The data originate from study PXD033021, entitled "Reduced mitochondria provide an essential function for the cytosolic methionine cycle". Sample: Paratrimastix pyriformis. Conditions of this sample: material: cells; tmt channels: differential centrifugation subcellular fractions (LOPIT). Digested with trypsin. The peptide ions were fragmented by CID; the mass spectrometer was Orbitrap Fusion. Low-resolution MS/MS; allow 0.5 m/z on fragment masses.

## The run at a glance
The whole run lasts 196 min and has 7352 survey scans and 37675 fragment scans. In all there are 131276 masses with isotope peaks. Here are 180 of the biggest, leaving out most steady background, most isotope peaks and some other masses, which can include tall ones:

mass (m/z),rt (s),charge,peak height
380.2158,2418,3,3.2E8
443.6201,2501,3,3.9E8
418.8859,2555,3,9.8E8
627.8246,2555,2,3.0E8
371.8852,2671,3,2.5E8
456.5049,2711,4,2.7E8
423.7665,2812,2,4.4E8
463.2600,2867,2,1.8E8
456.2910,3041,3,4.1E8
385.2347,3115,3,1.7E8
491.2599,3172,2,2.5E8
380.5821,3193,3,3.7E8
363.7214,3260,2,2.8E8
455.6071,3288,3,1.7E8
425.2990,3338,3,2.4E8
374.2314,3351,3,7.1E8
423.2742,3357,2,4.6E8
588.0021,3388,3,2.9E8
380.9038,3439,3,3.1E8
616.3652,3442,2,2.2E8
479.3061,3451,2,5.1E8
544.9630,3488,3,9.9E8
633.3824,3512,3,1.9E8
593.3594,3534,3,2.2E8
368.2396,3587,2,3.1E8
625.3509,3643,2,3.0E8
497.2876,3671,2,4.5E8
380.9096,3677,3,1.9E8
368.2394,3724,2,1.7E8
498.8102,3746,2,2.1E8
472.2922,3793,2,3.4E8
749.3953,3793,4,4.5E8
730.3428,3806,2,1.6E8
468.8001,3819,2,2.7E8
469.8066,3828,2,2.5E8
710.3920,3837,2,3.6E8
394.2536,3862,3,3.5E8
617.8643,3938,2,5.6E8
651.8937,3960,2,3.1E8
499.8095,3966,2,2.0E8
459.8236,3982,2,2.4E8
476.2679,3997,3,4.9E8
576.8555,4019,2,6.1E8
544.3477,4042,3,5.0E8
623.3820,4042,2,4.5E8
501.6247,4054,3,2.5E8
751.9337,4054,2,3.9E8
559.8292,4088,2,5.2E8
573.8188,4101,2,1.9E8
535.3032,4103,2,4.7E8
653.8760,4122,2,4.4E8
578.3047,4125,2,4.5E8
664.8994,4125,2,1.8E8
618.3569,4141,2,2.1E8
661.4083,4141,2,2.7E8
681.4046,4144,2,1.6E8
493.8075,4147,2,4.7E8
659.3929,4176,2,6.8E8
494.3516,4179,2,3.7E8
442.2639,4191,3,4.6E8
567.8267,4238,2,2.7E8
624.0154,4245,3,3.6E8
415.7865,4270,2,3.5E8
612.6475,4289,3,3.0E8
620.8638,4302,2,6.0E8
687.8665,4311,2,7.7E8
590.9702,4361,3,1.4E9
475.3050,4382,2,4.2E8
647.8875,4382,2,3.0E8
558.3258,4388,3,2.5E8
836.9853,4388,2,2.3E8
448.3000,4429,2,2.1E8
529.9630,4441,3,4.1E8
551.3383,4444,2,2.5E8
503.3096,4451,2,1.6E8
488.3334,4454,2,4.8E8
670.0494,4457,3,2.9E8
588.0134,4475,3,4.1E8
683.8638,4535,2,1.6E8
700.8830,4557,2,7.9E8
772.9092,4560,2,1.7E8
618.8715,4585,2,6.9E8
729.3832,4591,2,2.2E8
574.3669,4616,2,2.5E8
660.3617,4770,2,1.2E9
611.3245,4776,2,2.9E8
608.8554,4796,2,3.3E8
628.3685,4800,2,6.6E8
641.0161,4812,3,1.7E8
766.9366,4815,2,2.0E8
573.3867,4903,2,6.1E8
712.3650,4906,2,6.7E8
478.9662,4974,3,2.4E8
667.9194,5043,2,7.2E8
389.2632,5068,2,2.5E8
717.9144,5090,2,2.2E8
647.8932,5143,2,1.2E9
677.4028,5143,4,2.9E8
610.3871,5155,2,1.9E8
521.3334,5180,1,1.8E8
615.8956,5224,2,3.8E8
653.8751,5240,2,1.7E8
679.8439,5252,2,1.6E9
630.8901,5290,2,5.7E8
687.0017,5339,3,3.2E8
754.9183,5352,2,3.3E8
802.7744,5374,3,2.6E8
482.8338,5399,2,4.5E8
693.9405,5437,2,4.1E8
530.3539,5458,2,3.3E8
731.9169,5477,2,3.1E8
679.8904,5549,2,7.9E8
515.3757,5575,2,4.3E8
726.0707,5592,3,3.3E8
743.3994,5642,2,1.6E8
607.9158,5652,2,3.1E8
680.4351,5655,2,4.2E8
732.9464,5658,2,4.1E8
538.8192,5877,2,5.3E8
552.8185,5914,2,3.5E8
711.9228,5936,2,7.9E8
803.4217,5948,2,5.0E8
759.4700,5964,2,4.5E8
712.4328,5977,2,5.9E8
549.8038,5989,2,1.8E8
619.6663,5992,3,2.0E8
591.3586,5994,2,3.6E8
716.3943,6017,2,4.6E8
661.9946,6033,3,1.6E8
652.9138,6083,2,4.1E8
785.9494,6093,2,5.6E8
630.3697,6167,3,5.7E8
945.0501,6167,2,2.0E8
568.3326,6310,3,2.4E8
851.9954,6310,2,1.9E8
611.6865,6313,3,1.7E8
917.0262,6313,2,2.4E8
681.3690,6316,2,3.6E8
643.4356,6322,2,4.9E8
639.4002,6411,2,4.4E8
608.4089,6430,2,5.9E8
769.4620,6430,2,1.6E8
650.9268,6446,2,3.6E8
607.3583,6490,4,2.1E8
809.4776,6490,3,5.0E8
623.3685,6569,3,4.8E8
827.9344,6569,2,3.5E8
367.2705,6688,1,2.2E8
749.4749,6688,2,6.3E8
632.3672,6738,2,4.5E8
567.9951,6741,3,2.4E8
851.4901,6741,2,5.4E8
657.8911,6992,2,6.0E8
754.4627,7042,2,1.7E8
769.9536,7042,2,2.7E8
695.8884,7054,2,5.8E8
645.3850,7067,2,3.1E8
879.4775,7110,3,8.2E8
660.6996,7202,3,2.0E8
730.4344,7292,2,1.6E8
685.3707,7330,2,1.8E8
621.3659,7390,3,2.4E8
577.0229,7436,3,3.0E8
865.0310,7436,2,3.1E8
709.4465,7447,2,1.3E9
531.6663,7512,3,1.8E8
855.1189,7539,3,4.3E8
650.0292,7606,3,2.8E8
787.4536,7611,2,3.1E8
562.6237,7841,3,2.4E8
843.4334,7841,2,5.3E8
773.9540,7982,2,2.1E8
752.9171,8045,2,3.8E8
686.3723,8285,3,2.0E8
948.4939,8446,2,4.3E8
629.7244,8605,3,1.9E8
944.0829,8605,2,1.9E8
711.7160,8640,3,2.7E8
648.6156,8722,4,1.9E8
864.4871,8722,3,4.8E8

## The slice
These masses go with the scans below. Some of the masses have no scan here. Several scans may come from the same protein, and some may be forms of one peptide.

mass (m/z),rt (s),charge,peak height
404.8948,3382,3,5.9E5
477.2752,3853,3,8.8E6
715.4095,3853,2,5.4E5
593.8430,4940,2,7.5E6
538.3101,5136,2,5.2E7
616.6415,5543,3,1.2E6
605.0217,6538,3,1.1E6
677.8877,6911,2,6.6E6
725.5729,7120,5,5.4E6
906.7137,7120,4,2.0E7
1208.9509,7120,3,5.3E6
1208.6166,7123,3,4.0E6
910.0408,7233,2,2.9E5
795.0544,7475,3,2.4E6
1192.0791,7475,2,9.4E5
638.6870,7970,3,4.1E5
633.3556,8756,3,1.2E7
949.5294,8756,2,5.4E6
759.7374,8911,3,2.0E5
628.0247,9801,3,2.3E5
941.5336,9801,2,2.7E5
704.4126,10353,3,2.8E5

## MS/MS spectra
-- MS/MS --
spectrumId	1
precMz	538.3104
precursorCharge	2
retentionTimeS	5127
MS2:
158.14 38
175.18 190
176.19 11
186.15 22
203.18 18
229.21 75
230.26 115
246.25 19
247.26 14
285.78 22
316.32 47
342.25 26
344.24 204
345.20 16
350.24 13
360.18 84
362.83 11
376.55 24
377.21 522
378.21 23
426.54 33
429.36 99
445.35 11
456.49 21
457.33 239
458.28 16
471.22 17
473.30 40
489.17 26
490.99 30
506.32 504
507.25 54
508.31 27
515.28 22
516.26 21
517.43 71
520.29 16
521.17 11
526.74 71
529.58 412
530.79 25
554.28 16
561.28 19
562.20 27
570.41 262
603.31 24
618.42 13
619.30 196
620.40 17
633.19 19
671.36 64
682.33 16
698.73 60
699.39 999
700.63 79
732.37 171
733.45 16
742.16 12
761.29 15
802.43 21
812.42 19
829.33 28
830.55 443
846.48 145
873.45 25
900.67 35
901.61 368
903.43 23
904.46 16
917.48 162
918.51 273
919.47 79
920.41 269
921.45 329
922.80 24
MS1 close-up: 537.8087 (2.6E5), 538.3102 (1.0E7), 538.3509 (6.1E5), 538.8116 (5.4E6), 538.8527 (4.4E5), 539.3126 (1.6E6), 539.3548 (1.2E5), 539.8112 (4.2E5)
Annotation: y1-NH3+ 158.14, y1+ 175.18, y2-NH3+ 229.21, a1+ 316.32, b1+ 344.24, y3-NH3+ 360.18, y3+ 377.21, y3+ isotope 378.21, a2+ 429.36, b2+ 457.33, b2+ isotope 458.28, y4-NH3+ 489.17, y4+ 506.32, y4+ isotope 507.25, prec-H2O++ 529.58, b3+ 570.41, y5+ 619.30, y5+ isotope 620.40, b4+ 699.39, y6+ 732.37, y6+ isotope 733.45, b5+ 830.55, b6+ 901.61
Putative peptide: (tmt)-NILEMAR (99%)

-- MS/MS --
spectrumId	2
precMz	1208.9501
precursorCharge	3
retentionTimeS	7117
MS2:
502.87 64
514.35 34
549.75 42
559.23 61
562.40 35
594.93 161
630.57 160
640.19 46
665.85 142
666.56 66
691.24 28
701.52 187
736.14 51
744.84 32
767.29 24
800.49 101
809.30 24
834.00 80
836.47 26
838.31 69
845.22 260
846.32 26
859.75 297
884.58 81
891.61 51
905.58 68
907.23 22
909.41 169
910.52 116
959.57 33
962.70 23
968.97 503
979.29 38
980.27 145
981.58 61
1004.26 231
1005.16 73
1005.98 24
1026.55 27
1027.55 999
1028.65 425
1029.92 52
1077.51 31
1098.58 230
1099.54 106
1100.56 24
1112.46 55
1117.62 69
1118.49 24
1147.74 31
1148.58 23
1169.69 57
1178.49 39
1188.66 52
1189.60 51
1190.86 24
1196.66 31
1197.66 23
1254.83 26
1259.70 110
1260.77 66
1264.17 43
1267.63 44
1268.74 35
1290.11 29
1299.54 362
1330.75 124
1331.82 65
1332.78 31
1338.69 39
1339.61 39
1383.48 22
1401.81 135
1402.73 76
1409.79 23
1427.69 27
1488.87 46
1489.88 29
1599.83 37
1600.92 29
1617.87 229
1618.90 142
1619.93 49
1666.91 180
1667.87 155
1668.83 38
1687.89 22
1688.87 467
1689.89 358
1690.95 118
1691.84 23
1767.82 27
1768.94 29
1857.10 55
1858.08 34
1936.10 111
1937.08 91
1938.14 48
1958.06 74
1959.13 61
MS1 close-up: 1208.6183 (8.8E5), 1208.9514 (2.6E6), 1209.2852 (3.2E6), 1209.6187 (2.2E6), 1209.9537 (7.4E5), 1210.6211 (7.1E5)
Annotation: y8++ 514.35, y3+ 562.40, b10++ 594.93, b11++ 630.57, b12++ 665.85, b13++ 701.52, y15++ 834.00, b16++ 845.22, y16++ or b17-H2O++ 884.58, b7+ 905.58, y18++ 968.97, y19++ 1004.26, y8+ 1027.55, y8+ isotope 1028.65, y9+ 1098.58, y9+ isotope 1099.54, b9+ 1117.62, b9+ isotope 1118.49, y22++ 1147.74, y10+ 1169.69, b10+ 1188.66, b11+ 1259.70, b11+ isotope 1260.77, b26++ 1299.54, b12+ 1330.75, b12+ isotope 1331.82, b13+ 1401.81, b13+ isotope 1402.73, y12-H2O+ 1409.79, y12+ 1427.69, b14+ 1488.87, b14+ isotope 1489.88, b15-H2O+ 1599.83, b15-H2O+ isotope 1600.92, b15+ 1617.87, b15+ isotope 1618.90, y15+ 1666.91, y15+ isotope 1667.87, b16+ 1688.87, b16+ isotope 1689.89, b18+ 1857.10, b18+ isotope 1858.08, y18+ 1936.10, y18+ isotope 1937.08, b19+ 1958.06, b19+ isotope 1959.13
Putative peptide: (tmt)-ATASTDEVLAAAASEAPATPAAEEAAPAPAEGEK(tmt) via the M+1 peak (99%)

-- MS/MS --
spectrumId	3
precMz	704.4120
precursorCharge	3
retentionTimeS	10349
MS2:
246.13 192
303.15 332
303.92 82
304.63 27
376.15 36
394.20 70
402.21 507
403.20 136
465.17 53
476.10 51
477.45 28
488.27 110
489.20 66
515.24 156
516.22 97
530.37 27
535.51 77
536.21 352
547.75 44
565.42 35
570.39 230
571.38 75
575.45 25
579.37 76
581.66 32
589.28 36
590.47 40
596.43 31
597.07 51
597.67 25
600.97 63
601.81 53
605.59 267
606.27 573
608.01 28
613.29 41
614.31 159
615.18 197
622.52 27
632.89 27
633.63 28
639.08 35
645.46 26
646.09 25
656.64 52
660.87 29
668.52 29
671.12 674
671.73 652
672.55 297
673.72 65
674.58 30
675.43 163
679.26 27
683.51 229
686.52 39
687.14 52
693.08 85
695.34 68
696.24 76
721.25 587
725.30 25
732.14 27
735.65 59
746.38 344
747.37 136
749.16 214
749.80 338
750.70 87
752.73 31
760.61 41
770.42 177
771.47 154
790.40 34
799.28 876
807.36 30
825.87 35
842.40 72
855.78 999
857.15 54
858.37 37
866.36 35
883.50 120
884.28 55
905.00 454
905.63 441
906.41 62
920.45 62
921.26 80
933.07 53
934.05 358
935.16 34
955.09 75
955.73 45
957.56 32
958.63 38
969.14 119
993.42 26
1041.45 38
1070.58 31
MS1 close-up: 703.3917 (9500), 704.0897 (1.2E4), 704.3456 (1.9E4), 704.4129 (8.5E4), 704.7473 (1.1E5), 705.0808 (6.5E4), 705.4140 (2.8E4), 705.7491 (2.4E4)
Annotation: y2+ 246.13, y3+ 303.15, y4+ 402.21, y4+ isotope 403.20, y5+ 515.24, b9-H2O++ 570.39, y6+ 614.31, b10++ 615.18, b11++ 671.73, b4+ 675.43, y14++ 683.51, b12++ 721.25, b5+ 746.38, b5+ isotope 747.37, b13++ 749.80, y8+ 770.42, b14++ 799.28, b15++ 855.78, y9+ 883.50, b16++ 905.00, b7+ 957.56, b18++ 969.14, b8+ 1070.58
Putative peptide: (tmt)-MNTVAPNLSALVGVLVGAR (99%)

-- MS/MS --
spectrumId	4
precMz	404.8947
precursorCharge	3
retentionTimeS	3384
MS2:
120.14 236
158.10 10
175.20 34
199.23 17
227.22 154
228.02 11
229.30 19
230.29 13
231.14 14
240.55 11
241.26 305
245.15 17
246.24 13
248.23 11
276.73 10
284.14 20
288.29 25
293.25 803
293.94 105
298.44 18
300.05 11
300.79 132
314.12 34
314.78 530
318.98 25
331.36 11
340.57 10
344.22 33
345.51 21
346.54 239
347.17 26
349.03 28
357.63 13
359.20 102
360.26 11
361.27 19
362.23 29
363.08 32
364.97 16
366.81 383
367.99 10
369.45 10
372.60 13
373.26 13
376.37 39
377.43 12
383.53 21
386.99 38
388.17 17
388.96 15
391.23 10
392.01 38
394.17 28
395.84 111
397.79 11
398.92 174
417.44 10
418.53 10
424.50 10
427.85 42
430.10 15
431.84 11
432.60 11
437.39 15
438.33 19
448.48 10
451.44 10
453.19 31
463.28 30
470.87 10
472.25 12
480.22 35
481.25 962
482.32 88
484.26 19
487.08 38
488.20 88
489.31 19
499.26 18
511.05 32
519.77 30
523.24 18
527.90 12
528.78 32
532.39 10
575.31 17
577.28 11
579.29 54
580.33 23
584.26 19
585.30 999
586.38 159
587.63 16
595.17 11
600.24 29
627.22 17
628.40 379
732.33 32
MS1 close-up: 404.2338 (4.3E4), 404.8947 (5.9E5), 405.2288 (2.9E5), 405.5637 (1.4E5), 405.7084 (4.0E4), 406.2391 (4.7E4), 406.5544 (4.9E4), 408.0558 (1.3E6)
Annotation: immonium F 120.14, y1+ 175.20, b3++ 241.26, y5++ 293.25, b4++ 314.78, b2+ 344.22, y3+ 359.20, y3+ isotope 360.26, b5++ 363.08, y6++ 366.81, prec-H2O+++ 398.92, b6++ 427.85, a3+ 453.19, b3-H2O+ 463.28, b3+ 481.25, b3+ isotope 482.32, y4+ 488.20, y4+ isotope 489.31, b8++ 519.77, y5+ 585.30, y5+ isotope 586.38, b4+ 628.40, y6+ 732.33
Putative peptide: (tmt)-GGHFPELAR (99%)

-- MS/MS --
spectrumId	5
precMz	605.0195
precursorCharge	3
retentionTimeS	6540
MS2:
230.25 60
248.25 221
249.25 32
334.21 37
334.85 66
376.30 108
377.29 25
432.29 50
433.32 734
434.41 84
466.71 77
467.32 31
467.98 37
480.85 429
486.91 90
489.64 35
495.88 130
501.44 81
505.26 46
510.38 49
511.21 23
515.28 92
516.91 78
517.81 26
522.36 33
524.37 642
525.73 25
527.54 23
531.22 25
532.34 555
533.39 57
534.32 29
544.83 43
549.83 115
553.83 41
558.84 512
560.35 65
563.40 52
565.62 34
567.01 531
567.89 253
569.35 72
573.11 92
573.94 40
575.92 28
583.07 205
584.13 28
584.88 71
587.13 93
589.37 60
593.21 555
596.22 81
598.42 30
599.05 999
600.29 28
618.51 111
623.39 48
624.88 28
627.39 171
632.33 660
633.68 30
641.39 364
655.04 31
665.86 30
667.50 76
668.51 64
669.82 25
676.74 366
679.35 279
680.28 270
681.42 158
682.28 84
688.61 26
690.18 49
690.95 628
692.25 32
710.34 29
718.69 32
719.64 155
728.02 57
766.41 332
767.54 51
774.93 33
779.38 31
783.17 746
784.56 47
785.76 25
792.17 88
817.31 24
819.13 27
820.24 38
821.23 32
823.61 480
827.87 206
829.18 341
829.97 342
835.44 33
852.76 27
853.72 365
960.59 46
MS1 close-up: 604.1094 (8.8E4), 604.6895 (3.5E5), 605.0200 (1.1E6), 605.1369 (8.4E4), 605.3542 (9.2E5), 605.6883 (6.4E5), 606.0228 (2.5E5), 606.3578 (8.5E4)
Annotation: y1+ 376.30, y1+ isotope 377.29, y2+ 433.32, y2+ isotope 434.41, b6++ 480.85, y7-H2O++ 486.91, y7++ 495.88, y3-NH3+ or b7-H2O++ 515.28, b7++ 524.37, y3+ 532.34, y3+ isotope 533.39, b3+ 563.40, prec-H2O+++ 599.05, b9++ 641.39, y4+ 679.35, b10++ 690.95, b11++ 719.64, y5+ 766.41, y5+ isotope 767.54, b5+ 823.61, y6+ 853.72, b6+ 960.59
Putative peptide: (tmt)-YGLIFHSSFVGK(tmt) (99%)

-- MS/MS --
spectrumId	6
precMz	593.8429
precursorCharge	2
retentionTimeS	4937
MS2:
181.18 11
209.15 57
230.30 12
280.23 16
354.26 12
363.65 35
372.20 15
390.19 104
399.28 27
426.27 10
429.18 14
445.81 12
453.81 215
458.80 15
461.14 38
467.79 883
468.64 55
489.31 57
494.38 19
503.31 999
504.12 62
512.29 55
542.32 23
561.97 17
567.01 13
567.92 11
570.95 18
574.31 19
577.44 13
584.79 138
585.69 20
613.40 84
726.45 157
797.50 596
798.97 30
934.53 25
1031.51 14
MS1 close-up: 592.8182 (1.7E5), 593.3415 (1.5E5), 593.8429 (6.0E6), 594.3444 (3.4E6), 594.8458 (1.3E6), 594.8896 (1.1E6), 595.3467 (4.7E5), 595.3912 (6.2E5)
Annotation: y3+ 390.19, y4+ 461.14, b7++ 467.79, b8++ 503.31, b3+ 542.32, prec-H2O++ 584.79, b4+ 613.40, b5+ 726.45, b6+ 797.50, b7+ 934.53
Putative peptide: (tmt)-AQLALAHAY (99%)

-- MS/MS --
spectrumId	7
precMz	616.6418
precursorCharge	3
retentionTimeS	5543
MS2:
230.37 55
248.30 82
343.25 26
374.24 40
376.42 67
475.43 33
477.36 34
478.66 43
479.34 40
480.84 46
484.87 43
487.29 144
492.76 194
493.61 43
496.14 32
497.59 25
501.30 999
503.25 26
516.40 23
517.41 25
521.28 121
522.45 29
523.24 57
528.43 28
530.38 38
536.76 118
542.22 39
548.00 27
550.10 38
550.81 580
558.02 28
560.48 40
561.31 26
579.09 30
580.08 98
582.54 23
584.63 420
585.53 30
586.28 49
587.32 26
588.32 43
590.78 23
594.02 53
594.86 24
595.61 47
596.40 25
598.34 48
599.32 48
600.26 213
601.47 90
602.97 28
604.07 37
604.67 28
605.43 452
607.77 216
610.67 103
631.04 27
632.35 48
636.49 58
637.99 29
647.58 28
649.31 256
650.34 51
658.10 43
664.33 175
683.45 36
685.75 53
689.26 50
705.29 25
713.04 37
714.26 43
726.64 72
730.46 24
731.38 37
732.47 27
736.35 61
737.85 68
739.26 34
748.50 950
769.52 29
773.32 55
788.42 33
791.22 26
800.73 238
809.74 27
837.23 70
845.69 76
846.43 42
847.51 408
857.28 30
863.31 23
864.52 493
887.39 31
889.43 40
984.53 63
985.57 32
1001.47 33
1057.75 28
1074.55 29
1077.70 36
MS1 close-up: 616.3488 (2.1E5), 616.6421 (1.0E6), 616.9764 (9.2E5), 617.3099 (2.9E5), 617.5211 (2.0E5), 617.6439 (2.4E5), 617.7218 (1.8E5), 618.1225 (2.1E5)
Annotation: y3+ 374.24, b6++ 501.30, y4+ 521.28, y4+ isotope 522.45, b7++ 550.81, b8++ 600.26, b3+ 605.43, prec-H2O+++ 610.67, y5+ 649.31, y5+ isotope 650.34, b9++ 664.33, b4+ 736.35, y6+ 748.50, y7+ 847.51, b5+ 864.52, b6+ 1001.47
Putative peptide: (tmt)-EMDMQHVVQFAQR (99%)

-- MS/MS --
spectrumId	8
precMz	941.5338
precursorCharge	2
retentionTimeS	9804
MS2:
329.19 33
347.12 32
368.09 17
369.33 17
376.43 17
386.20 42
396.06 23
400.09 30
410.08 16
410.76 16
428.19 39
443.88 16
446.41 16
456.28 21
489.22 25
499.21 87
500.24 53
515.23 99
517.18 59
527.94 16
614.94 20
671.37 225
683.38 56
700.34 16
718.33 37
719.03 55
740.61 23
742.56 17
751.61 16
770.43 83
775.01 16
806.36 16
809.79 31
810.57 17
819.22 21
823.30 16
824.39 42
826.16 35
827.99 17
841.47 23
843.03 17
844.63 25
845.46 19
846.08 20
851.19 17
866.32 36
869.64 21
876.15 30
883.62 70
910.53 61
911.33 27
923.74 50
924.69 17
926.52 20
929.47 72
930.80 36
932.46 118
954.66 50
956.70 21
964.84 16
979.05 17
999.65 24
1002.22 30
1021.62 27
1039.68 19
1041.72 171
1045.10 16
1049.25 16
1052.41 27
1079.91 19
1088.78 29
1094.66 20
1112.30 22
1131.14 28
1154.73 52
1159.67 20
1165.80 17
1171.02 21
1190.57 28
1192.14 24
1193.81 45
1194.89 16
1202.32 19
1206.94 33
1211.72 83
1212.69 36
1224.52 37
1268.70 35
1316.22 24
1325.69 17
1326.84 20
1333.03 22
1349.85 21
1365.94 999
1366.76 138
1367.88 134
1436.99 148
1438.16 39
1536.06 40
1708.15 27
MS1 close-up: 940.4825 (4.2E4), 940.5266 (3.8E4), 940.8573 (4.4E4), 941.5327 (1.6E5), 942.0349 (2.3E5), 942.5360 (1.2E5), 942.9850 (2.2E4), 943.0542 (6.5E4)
Relative to scan 3, this peptide measures about 229.16 Da lighter. Recurring here: that scan's y5+, y8+ and y9+. Shifted by that mass: scan 3's b5+ to 517.18, b8+ to 841.47.
Annotation: b3-H2O+ 329.19, b3+ 347.12, b4-H2O+ 428.19, a5+ 489.22, b5-H2O+ 499.21, y5+ 515.23, b5+ 517.18, y7+ 671.37, y15++ 719.03, y8+ 770.43, b8-NH3+ 824.39, b8+ 841.47, y18++ 876.15, y9+ 883.62, b9-H2O+ 910.53, prec-H2O++ 932.46, y10+ 954.66, b10+ 999.65, y11+ 1041.72, y12+ 1154.73, b12-H2O+ 1193.81, b12-H2O+ isotope 1194.89, b12+ 1211.72, b12+ isotope 1212.69, b14-H2O+ 1349.85, y14+ 1365.94, y14+ isotope 1366.76, y15+ 1436.99, y15+ isotope 1438.16, y16+ 1536.06, b18+ 1708.15
Putative peptide: MNTVAPNLSALVGVLVGAR (99%)

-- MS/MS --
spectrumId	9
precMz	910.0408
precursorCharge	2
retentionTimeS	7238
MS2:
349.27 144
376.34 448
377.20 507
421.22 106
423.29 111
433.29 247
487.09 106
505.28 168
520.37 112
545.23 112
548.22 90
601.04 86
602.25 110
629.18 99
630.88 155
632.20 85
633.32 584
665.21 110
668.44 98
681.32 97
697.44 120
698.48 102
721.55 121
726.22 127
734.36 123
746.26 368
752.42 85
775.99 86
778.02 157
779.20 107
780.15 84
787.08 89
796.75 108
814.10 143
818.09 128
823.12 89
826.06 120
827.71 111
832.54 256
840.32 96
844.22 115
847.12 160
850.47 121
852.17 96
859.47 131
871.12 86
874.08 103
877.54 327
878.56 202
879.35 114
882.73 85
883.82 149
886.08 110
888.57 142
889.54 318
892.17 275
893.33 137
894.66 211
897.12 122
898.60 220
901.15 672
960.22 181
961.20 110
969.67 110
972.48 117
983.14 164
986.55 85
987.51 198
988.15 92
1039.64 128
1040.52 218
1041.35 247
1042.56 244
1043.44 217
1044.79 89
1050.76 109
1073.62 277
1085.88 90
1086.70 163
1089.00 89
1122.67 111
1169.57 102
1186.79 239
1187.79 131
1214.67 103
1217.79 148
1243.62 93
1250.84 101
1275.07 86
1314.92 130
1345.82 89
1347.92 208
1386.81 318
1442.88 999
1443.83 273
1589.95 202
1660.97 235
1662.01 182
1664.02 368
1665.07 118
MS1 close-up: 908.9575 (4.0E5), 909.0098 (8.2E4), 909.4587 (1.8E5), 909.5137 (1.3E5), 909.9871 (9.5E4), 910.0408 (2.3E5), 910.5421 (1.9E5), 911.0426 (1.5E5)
Annotation: a1+ 349.27, y1+ 376.34, b1+ 377.20, y2+ 505.28, b3+ 545.23, y4+ 633.32, b6+ 832.54, y6+ 859.47, prec-H2O++ 901.15, y7+ 987.51, b8+ 1073.62, y8+ 1086.70, b9+ 1186.79, y9+ 1187.79, b11+ 1314.92, y11+ 1345.82, y12+ 1442.88
Putative peptide: (tmt)-FPASTVQILGAEK(tmt) (99%)

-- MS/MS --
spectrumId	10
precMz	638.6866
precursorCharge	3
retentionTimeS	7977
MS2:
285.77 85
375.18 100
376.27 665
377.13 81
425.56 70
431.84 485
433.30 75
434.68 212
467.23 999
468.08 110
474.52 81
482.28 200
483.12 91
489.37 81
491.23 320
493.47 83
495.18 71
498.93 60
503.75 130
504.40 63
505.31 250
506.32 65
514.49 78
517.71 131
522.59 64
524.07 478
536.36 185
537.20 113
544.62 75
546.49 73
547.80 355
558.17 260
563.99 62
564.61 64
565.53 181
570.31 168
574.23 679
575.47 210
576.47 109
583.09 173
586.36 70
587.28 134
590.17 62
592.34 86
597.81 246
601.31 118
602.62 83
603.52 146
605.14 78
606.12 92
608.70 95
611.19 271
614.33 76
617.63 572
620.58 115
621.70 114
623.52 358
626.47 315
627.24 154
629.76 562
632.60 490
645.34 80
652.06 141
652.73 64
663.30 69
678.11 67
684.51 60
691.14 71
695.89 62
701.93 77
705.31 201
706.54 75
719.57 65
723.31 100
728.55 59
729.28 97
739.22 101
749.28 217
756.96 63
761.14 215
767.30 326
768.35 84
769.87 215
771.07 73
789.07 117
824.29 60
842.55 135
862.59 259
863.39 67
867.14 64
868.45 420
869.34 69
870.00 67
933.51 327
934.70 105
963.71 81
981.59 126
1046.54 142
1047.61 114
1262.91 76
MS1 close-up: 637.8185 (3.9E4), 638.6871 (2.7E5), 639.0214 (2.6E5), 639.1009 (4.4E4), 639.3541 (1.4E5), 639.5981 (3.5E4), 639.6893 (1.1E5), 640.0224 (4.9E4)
Annotation: y1+ 376.27, b5++ 431.84, y5++ 434.68, b6++ 467.23, y6++ 491.23, y2+ 505.31, b7++ 524.07, b8-H2O++ 565.53, b8++ 574.23, prec-H2O+++ 632.60, y10++ 695.89, b10++ 705.31, b4+ or y4-H2O+ 749.28, y4+ 767.30, y4+ isotope 768.35, b11++ or y11++ 769.87, b5+ 862.59, y5+ 868.45, y5+ isotope 869.34, b6+ 933.51, b6+ isotope 934.70, y6+ 981.59, b7+ 1046.54, b7+ isotope 1047.61
Putative peptide: (tmt)-FFPQLALTDM(ox)EK(tmt) (99%)

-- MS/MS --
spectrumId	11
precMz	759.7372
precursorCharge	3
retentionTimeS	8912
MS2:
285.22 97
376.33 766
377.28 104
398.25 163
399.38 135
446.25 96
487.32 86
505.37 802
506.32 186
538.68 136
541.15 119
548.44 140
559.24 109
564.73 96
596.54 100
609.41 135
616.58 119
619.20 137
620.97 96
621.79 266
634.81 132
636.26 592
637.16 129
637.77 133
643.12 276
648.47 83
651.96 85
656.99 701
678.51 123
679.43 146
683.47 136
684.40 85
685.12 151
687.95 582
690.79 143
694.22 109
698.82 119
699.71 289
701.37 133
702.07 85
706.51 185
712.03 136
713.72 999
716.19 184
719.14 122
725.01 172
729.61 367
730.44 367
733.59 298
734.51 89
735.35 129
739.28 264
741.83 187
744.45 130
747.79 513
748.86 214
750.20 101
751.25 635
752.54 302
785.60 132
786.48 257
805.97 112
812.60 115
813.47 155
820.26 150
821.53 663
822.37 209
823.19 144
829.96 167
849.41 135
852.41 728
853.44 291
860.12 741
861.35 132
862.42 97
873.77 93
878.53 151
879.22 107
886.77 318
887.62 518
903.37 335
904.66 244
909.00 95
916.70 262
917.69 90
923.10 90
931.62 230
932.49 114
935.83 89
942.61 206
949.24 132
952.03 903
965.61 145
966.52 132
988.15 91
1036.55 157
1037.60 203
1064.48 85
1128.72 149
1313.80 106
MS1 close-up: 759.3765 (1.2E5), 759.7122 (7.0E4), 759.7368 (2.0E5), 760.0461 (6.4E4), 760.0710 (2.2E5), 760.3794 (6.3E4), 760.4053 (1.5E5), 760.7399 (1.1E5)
Relative to scan 10, this peptide measures about 363.15 Da heavier. The peaks in common include scan 10's y1+ and y2+. Moved by the same mass, divided by the ion's charge: scan 10's b10++ to 886.77 (b15++ here).
Annotation: b2+ 285.22, y1+ 376.33, y1+ isotope 377.28, b3+ 398.25, y2+ 505.37, y2+ isotope 506.32, b9++ 564.73, b5+ 609.41, y3+ 636.26, y3+ isotope 637.16, b11++ 656.99, y10++ 687.95, b12++ 713.72, b6-NH3+ 739.28, y4+ 751.25, b14++ 821.53, y5+ 852.41, y5+ isotope 853.44, b15++ 886.77, b7+ 903.37, y6+ 965.61, y7+ 1036.55
Putative peptide: FHLPNFFPQLALTDMEK(tmt) (99%)

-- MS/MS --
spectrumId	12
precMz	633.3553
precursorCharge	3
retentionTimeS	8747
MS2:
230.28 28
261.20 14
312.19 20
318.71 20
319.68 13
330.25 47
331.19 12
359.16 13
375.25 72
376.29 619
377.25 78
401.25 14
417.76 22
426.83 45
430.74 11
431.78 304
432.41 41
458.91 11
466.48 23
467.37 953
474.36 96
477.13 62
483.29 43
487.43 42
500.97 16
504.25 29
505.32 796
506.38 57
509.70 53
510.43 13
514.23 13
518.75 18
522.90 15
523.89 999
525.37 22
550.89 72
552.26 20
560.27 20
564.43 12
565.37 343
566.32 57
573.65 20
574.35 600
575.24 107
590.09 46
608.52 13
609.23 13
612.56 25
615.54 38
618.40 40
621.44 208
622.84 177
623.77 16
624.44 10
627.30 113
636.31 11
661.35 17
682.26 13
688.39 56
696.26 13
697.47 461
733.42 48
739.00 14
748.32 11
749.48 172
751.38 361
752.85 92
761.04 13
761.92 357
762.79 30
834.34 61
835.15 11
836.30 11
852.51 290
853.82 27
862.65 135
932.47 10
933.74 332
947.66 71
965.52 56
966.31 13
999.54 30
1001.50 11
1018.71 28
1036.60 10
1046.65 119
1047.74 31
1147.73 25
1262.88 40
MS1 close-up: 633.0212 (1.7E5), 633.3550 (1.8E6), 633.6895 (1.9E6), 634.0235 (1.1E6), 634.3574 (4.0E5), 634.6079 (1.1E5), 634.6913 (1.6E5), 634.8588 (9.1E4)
Relative to scan 10, the neutral mass is about 15.99 Da lighter. The peaks in common include that scan's b5+, b5++, b6++, b7+, b7++, b8++, y1+ and y2+. Shifted by that mass, divided by the ion's charge: that scan's b10++ to 697.47, y4+ to 751.38, y5+ to 852.51, y5++ to 426.83, y6+ to 965.52.
Annotation: y1+ 376.29, y5++ 426.83, b5++ 431.78, b6++ 467.37, y6-H2O++ 474.36, y6++ 483.29, y2+ 505.32, b7++ 523.89, b8-H2O++ 565.37, b8++ 574.35, y3-H2O+ 618.40, b3+ 621.44, b9-H2O++ 622.84, prec-H2O+++ 627.30, b10++ 697.47, y4-H2O+ 733.42, b4+ 749.48, y4+ 751.38, y5+ 852.51, b5+ 862.65, y6+ 965.52, y7+ 1036.60, b7+ 1046.65, b7+ isotope 1047.74, b8+ 1147.73
Putative peptide: (tmt)-FFPQLALTDMEK(tmt) (99%)

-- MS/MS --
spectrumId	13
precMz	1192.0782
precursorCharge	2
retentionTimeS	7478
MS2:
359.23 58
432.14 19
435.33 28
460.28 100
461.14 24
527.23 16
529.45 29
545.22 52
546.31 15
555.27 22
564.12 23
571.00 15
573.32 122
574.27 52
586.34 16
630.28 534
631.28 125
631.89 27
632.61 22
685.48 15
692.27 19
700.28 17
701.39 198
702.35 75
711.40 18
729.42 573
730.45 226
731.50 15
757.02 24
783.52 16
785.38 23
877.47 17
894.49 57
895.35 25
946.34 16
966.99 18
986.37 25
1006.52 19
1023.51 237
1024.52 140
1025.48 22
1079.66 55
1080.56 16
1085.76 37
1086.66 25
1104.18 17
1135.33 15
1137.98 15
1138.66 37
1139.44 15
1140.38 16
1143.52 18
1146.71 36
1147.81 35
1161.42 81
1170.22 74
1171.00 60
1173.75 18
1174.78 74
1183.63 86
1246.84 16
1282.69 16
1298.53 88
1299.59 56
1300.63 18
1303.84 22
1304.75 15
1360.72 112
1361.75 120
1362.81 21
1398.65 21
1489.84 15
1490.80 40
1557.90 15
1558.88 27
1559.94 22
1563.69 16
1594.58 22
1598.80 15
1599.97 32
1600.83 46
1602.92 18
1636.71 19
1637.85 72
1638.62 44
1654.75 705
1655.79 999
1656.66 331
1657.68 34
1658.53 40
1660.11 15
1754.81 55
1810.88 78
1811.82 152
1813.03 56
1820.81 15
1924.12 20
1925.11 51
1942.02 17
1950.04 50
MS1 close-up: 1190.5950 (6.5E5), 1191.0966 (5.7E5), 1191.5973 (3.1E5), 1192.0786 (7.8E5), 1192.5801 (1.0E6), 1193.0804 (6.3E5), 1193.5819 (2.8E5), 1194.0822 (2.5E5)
Annotation: b1+ 359.23, y3+ 435.33, b2+ 460.28, b2+ isotope 461.14, a3+ 545.22, b3-H2O+ 555.27, b3+ 573.32, b3+ isotope 574.27, b4+ 630.28, b4+ isotope 631.28, a5+ 701.39, b5+ 729.42, b5+ isotope 730.45, y7+ 894.49, y7+ isotope 895.35, y8+ 1023.51, y8+ isotope 1024.52, y9+ 1138.66, y10+ 1298.53, y10+ isotope 1299.59, b10+ 1360.72, b10+ isotope 1361.75, y13+ 1654.75, y15+ 1810.88
Putative peptide: (tmt)-ETLGVPC(cam)VC(cam)DETTQELFR (99%)

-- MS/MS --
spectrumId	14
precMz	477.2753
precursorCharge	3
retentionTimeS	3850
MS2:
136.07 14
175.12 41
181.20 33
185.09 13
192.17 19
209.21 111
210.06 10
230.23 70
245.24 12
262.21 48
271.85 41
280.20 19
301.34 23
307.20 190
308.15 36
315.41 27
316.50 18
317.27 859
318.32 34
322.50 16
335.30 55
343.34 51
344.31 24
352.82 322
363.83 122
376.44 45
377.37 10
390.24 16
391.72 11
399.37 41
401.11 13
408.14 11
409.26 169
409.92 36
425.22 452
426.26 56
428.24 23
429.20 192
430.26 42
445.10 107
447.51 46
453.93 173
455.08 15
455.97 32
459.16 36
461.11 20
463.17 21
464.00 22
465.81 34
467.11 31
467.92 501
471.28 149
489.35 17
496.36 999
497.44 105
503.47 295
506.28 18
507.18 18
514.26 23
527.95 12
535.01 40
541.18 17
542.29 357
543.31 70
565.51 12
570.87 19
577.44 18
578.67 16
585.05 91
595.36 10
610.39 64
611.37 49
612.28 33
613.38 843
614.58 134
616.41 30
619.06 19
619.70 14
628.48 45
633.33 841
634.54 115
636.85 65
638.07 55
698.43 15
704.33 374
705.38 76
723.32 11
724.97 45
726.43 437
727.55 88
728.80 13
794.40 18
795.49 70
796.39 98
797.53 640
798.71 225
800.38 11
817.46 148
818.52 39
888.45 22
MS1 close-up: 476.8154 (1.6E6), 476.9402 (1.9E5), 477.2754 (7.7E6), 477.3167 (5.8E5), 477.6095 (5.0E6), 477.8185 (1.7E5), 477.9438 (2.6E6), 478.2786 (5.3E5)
Against scan 6, this peptide measures about 243.13 Da heavier. The peaks in common include scan 6's b3+, b4+, b5+, b6+, b7++ and b8++. Moved by the same mass: that scan's y3+ to 633.33 (y5+ here), y4+ to 704.33 (y6+ here).
Annotation: y1+ 175.12, y2+ 262.21, b1+ 301.34, b4++ 307.20, y5++ 317.27, y6++ 352.82, b5++ 363.83, b6++ 399.37, y7++ 409.26, y3+ 425.22, y3+ isotope 426.26, b2+ 429.20, b2+ isotope 430.26, y8++ 445.10, b7++ 467.92, prec-H2O+++ 471.28, y4+ 496.36, y4+ isotope 497.44, b8++ 503.47, a3+ 514.26, b3+ 542.29, b3+ isotope 543.31, b9++ 585.05, b4+ 613.38, b10++ 628.48, y5+ 633.33, y6+ 704.33, y6+ isotope 705.38, b5+ 726.43, b5+ isotope 727.55, b6+ 797.53, b6+ isotope 798.71, y7+ 817.46, y7+ isotope 818.52, y8+ 888.45
Putative peptide: (tmt)-AQLALAHAYSR (99%)

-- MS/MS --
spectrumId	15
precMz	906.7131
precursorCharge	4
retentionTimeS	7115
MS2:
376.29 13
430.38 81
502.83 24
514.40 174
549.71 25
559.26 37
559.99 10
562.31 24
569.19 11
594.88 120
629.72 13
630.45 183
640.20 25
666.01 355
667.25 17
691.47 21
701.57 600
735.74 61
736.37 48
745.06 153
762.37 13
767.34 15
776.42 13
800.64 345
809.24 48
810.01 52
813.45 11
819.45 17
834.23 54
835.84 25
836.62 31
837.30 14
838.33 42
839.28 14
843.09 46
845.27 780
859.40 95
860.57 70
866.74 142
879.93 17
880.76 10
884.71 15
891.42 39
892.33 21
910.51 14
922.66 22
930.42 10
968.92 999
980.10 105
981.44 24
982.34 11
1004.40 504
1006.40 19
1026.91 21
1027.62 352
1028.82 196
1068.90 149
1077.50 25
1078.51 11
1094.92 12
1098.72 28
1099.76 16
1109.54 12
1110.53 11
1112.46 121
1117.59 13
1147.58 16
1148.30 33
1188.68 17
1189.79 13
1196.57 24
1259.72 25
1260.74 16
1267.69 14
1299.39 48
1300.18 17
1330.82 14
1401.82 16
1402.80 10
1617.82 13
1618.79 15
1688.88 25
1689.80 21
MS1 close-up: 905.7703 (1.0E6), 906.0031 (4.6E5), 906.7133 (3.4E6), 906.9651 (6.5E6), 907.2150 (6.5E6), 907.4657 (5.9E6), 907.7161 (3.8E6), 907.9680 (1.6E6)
Annotation: y6++ 430.38, y8++ 514.40, y9++ 549.71, y3+ 562.31, b10++ 594.88, b11++ 630.45, b12++ 666.01, y4+ 691.47, b13++ 701.57, b14++ 745.06, b16++ 845.27, y6+ 859.40, y18++ 968.92, b8+ or y19++ 1004.40, y8+ 1027.62, y20++ 1068.90, y9+ 1098.72, y9+ isotope 1099.76, y21++ 1112.46, b11+ 1259.72, b11+ isotope 1260.74, b26++ 1299.39, b16+ 1688.88, b16+ isotope 1689.80
Putative peptide: (tmt)-ATASTDEVLAAAASEAPATPAAEEAAPAPAEGEK(tmt) (99%)

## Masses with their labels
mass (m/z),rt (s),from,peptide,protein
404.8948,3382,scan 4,(tmt)-GGHFPELAR,Nucleolar protein 56 (A0ABQ8UBD6)
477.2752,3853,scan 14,(tmt)-AQLALAHAYSR,Nucleolar protein 56 (A0ABQ8UBD6)
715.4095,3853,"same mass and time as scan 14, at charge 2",(tmt)-AQLALAHAYSR,Nucleolar protein 56 (A0ABQ8UBD6)
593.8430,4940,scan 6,(tmt)-AQLALAHAY,Nucleolar protein 56 (A0ABQ8UBD6)
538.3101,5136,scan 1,(tmt)-NILEMAR,Nucleolar protein 56 (A0ABQ8UBD6)
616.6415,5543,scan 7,(tmt)-EMDMQHVVQFAQR,Nucleolar protein 56 (A0ABQ8UBD6)
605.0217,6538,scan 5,(tmt)-YGLIFHSSFVGK(tmt),Nucleolar protein 56 (A0ABQ8UBD6)
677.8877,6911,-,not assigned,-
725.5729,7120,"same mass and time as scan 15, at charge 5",(tmt)-ATASTDEVLAAAASEAPATPAAEEAAPAPAEGEK(tmt),Nucleolar protein 56 (A0ABQ8UBD6)
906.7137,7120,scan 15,(tmt)-ATASTDEVLAAAASEAPATPAAEEAAPAPAEGEK(tmt),Nucleolar protein 56 (A0ABQ8UBD6)
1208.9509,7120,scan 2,(tmt)-ATASTDEVLAAAASEAPATPAAEEAAPAPAEGEK(tmt) via the M+1 peak,Nucleolar protein 56 (A0ABQ8UBD6)
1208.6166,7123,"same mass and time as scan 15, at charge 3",(tmt)-ATASTDEVLAAAASEAPATPAAEEAAPAPAEGEK(tmt),Nucleolar protein 56 (A0ABQ8UBD6)
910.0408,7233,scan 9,(tmt)-FPASTVQILGAEK(tmt),Nucleolar protein 56 (A0ABQ8UBD6)
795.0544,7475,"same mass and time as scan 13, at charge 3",(tmt)-ETLGVPC(cam)VC(cam)DETTQELFR,Nucleolar protein 56 (A0ABQ8UBD6)
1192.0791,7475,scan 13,(tmt)-ETLGVPC(cam)VC(cam)DETTQELFR,Nucleolar protein 56 (A0ABQ8UBD6)
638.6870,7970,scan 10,(tmt)-FFPQLALTDM(ox)EK(tmt),Nucleolar protein 56 (A0ABQ8UBD6)
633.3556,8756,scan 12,(tmt)-FFPQLALTDMEK(tmt),Nucleolar protein 56 (A0ABQ8UBD6)
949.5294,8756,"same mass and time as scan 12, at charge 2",(tmt)-FFPQLALTDMEK(tmt),Nucleolar protein 56 (A0ABQ8UBD6)
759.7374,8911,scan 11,FHLPNFFPQLALTDMEK(tmt),Nucleolar protein 56 (A0ABQ8UBD6)
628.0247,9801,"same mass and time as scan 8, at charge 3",MNTVAPNLSALVGVLVGAR,Nucleolar protein 56 (A0ABQ8UBD6)
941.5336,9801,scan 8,MNTVAPNLSALVGVLVGAR,Nucleolar protein 56 (A0ABQ8UBD6)
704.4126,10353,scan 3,(tmt)-MNTVAPNLSALVGVLVGAR,Nucleolar protein 56 (A0ABQ8UBD6)

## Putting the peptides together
- Scans 1, 2, 3, 4, 5, 6, 7, 8, 9, 10, 11, 12, 13, 14 and 15: 12 peptides of Nucleolar protein 56 (PAPYR_10545, A0ABQ8UBD6). These scans cover residues 847-853, 921-938, 942-969, 1009-1017, 1073-1085, 1104-1122, 1136-1148, 1163-1174 and 1273-1306 of its 1322 residues.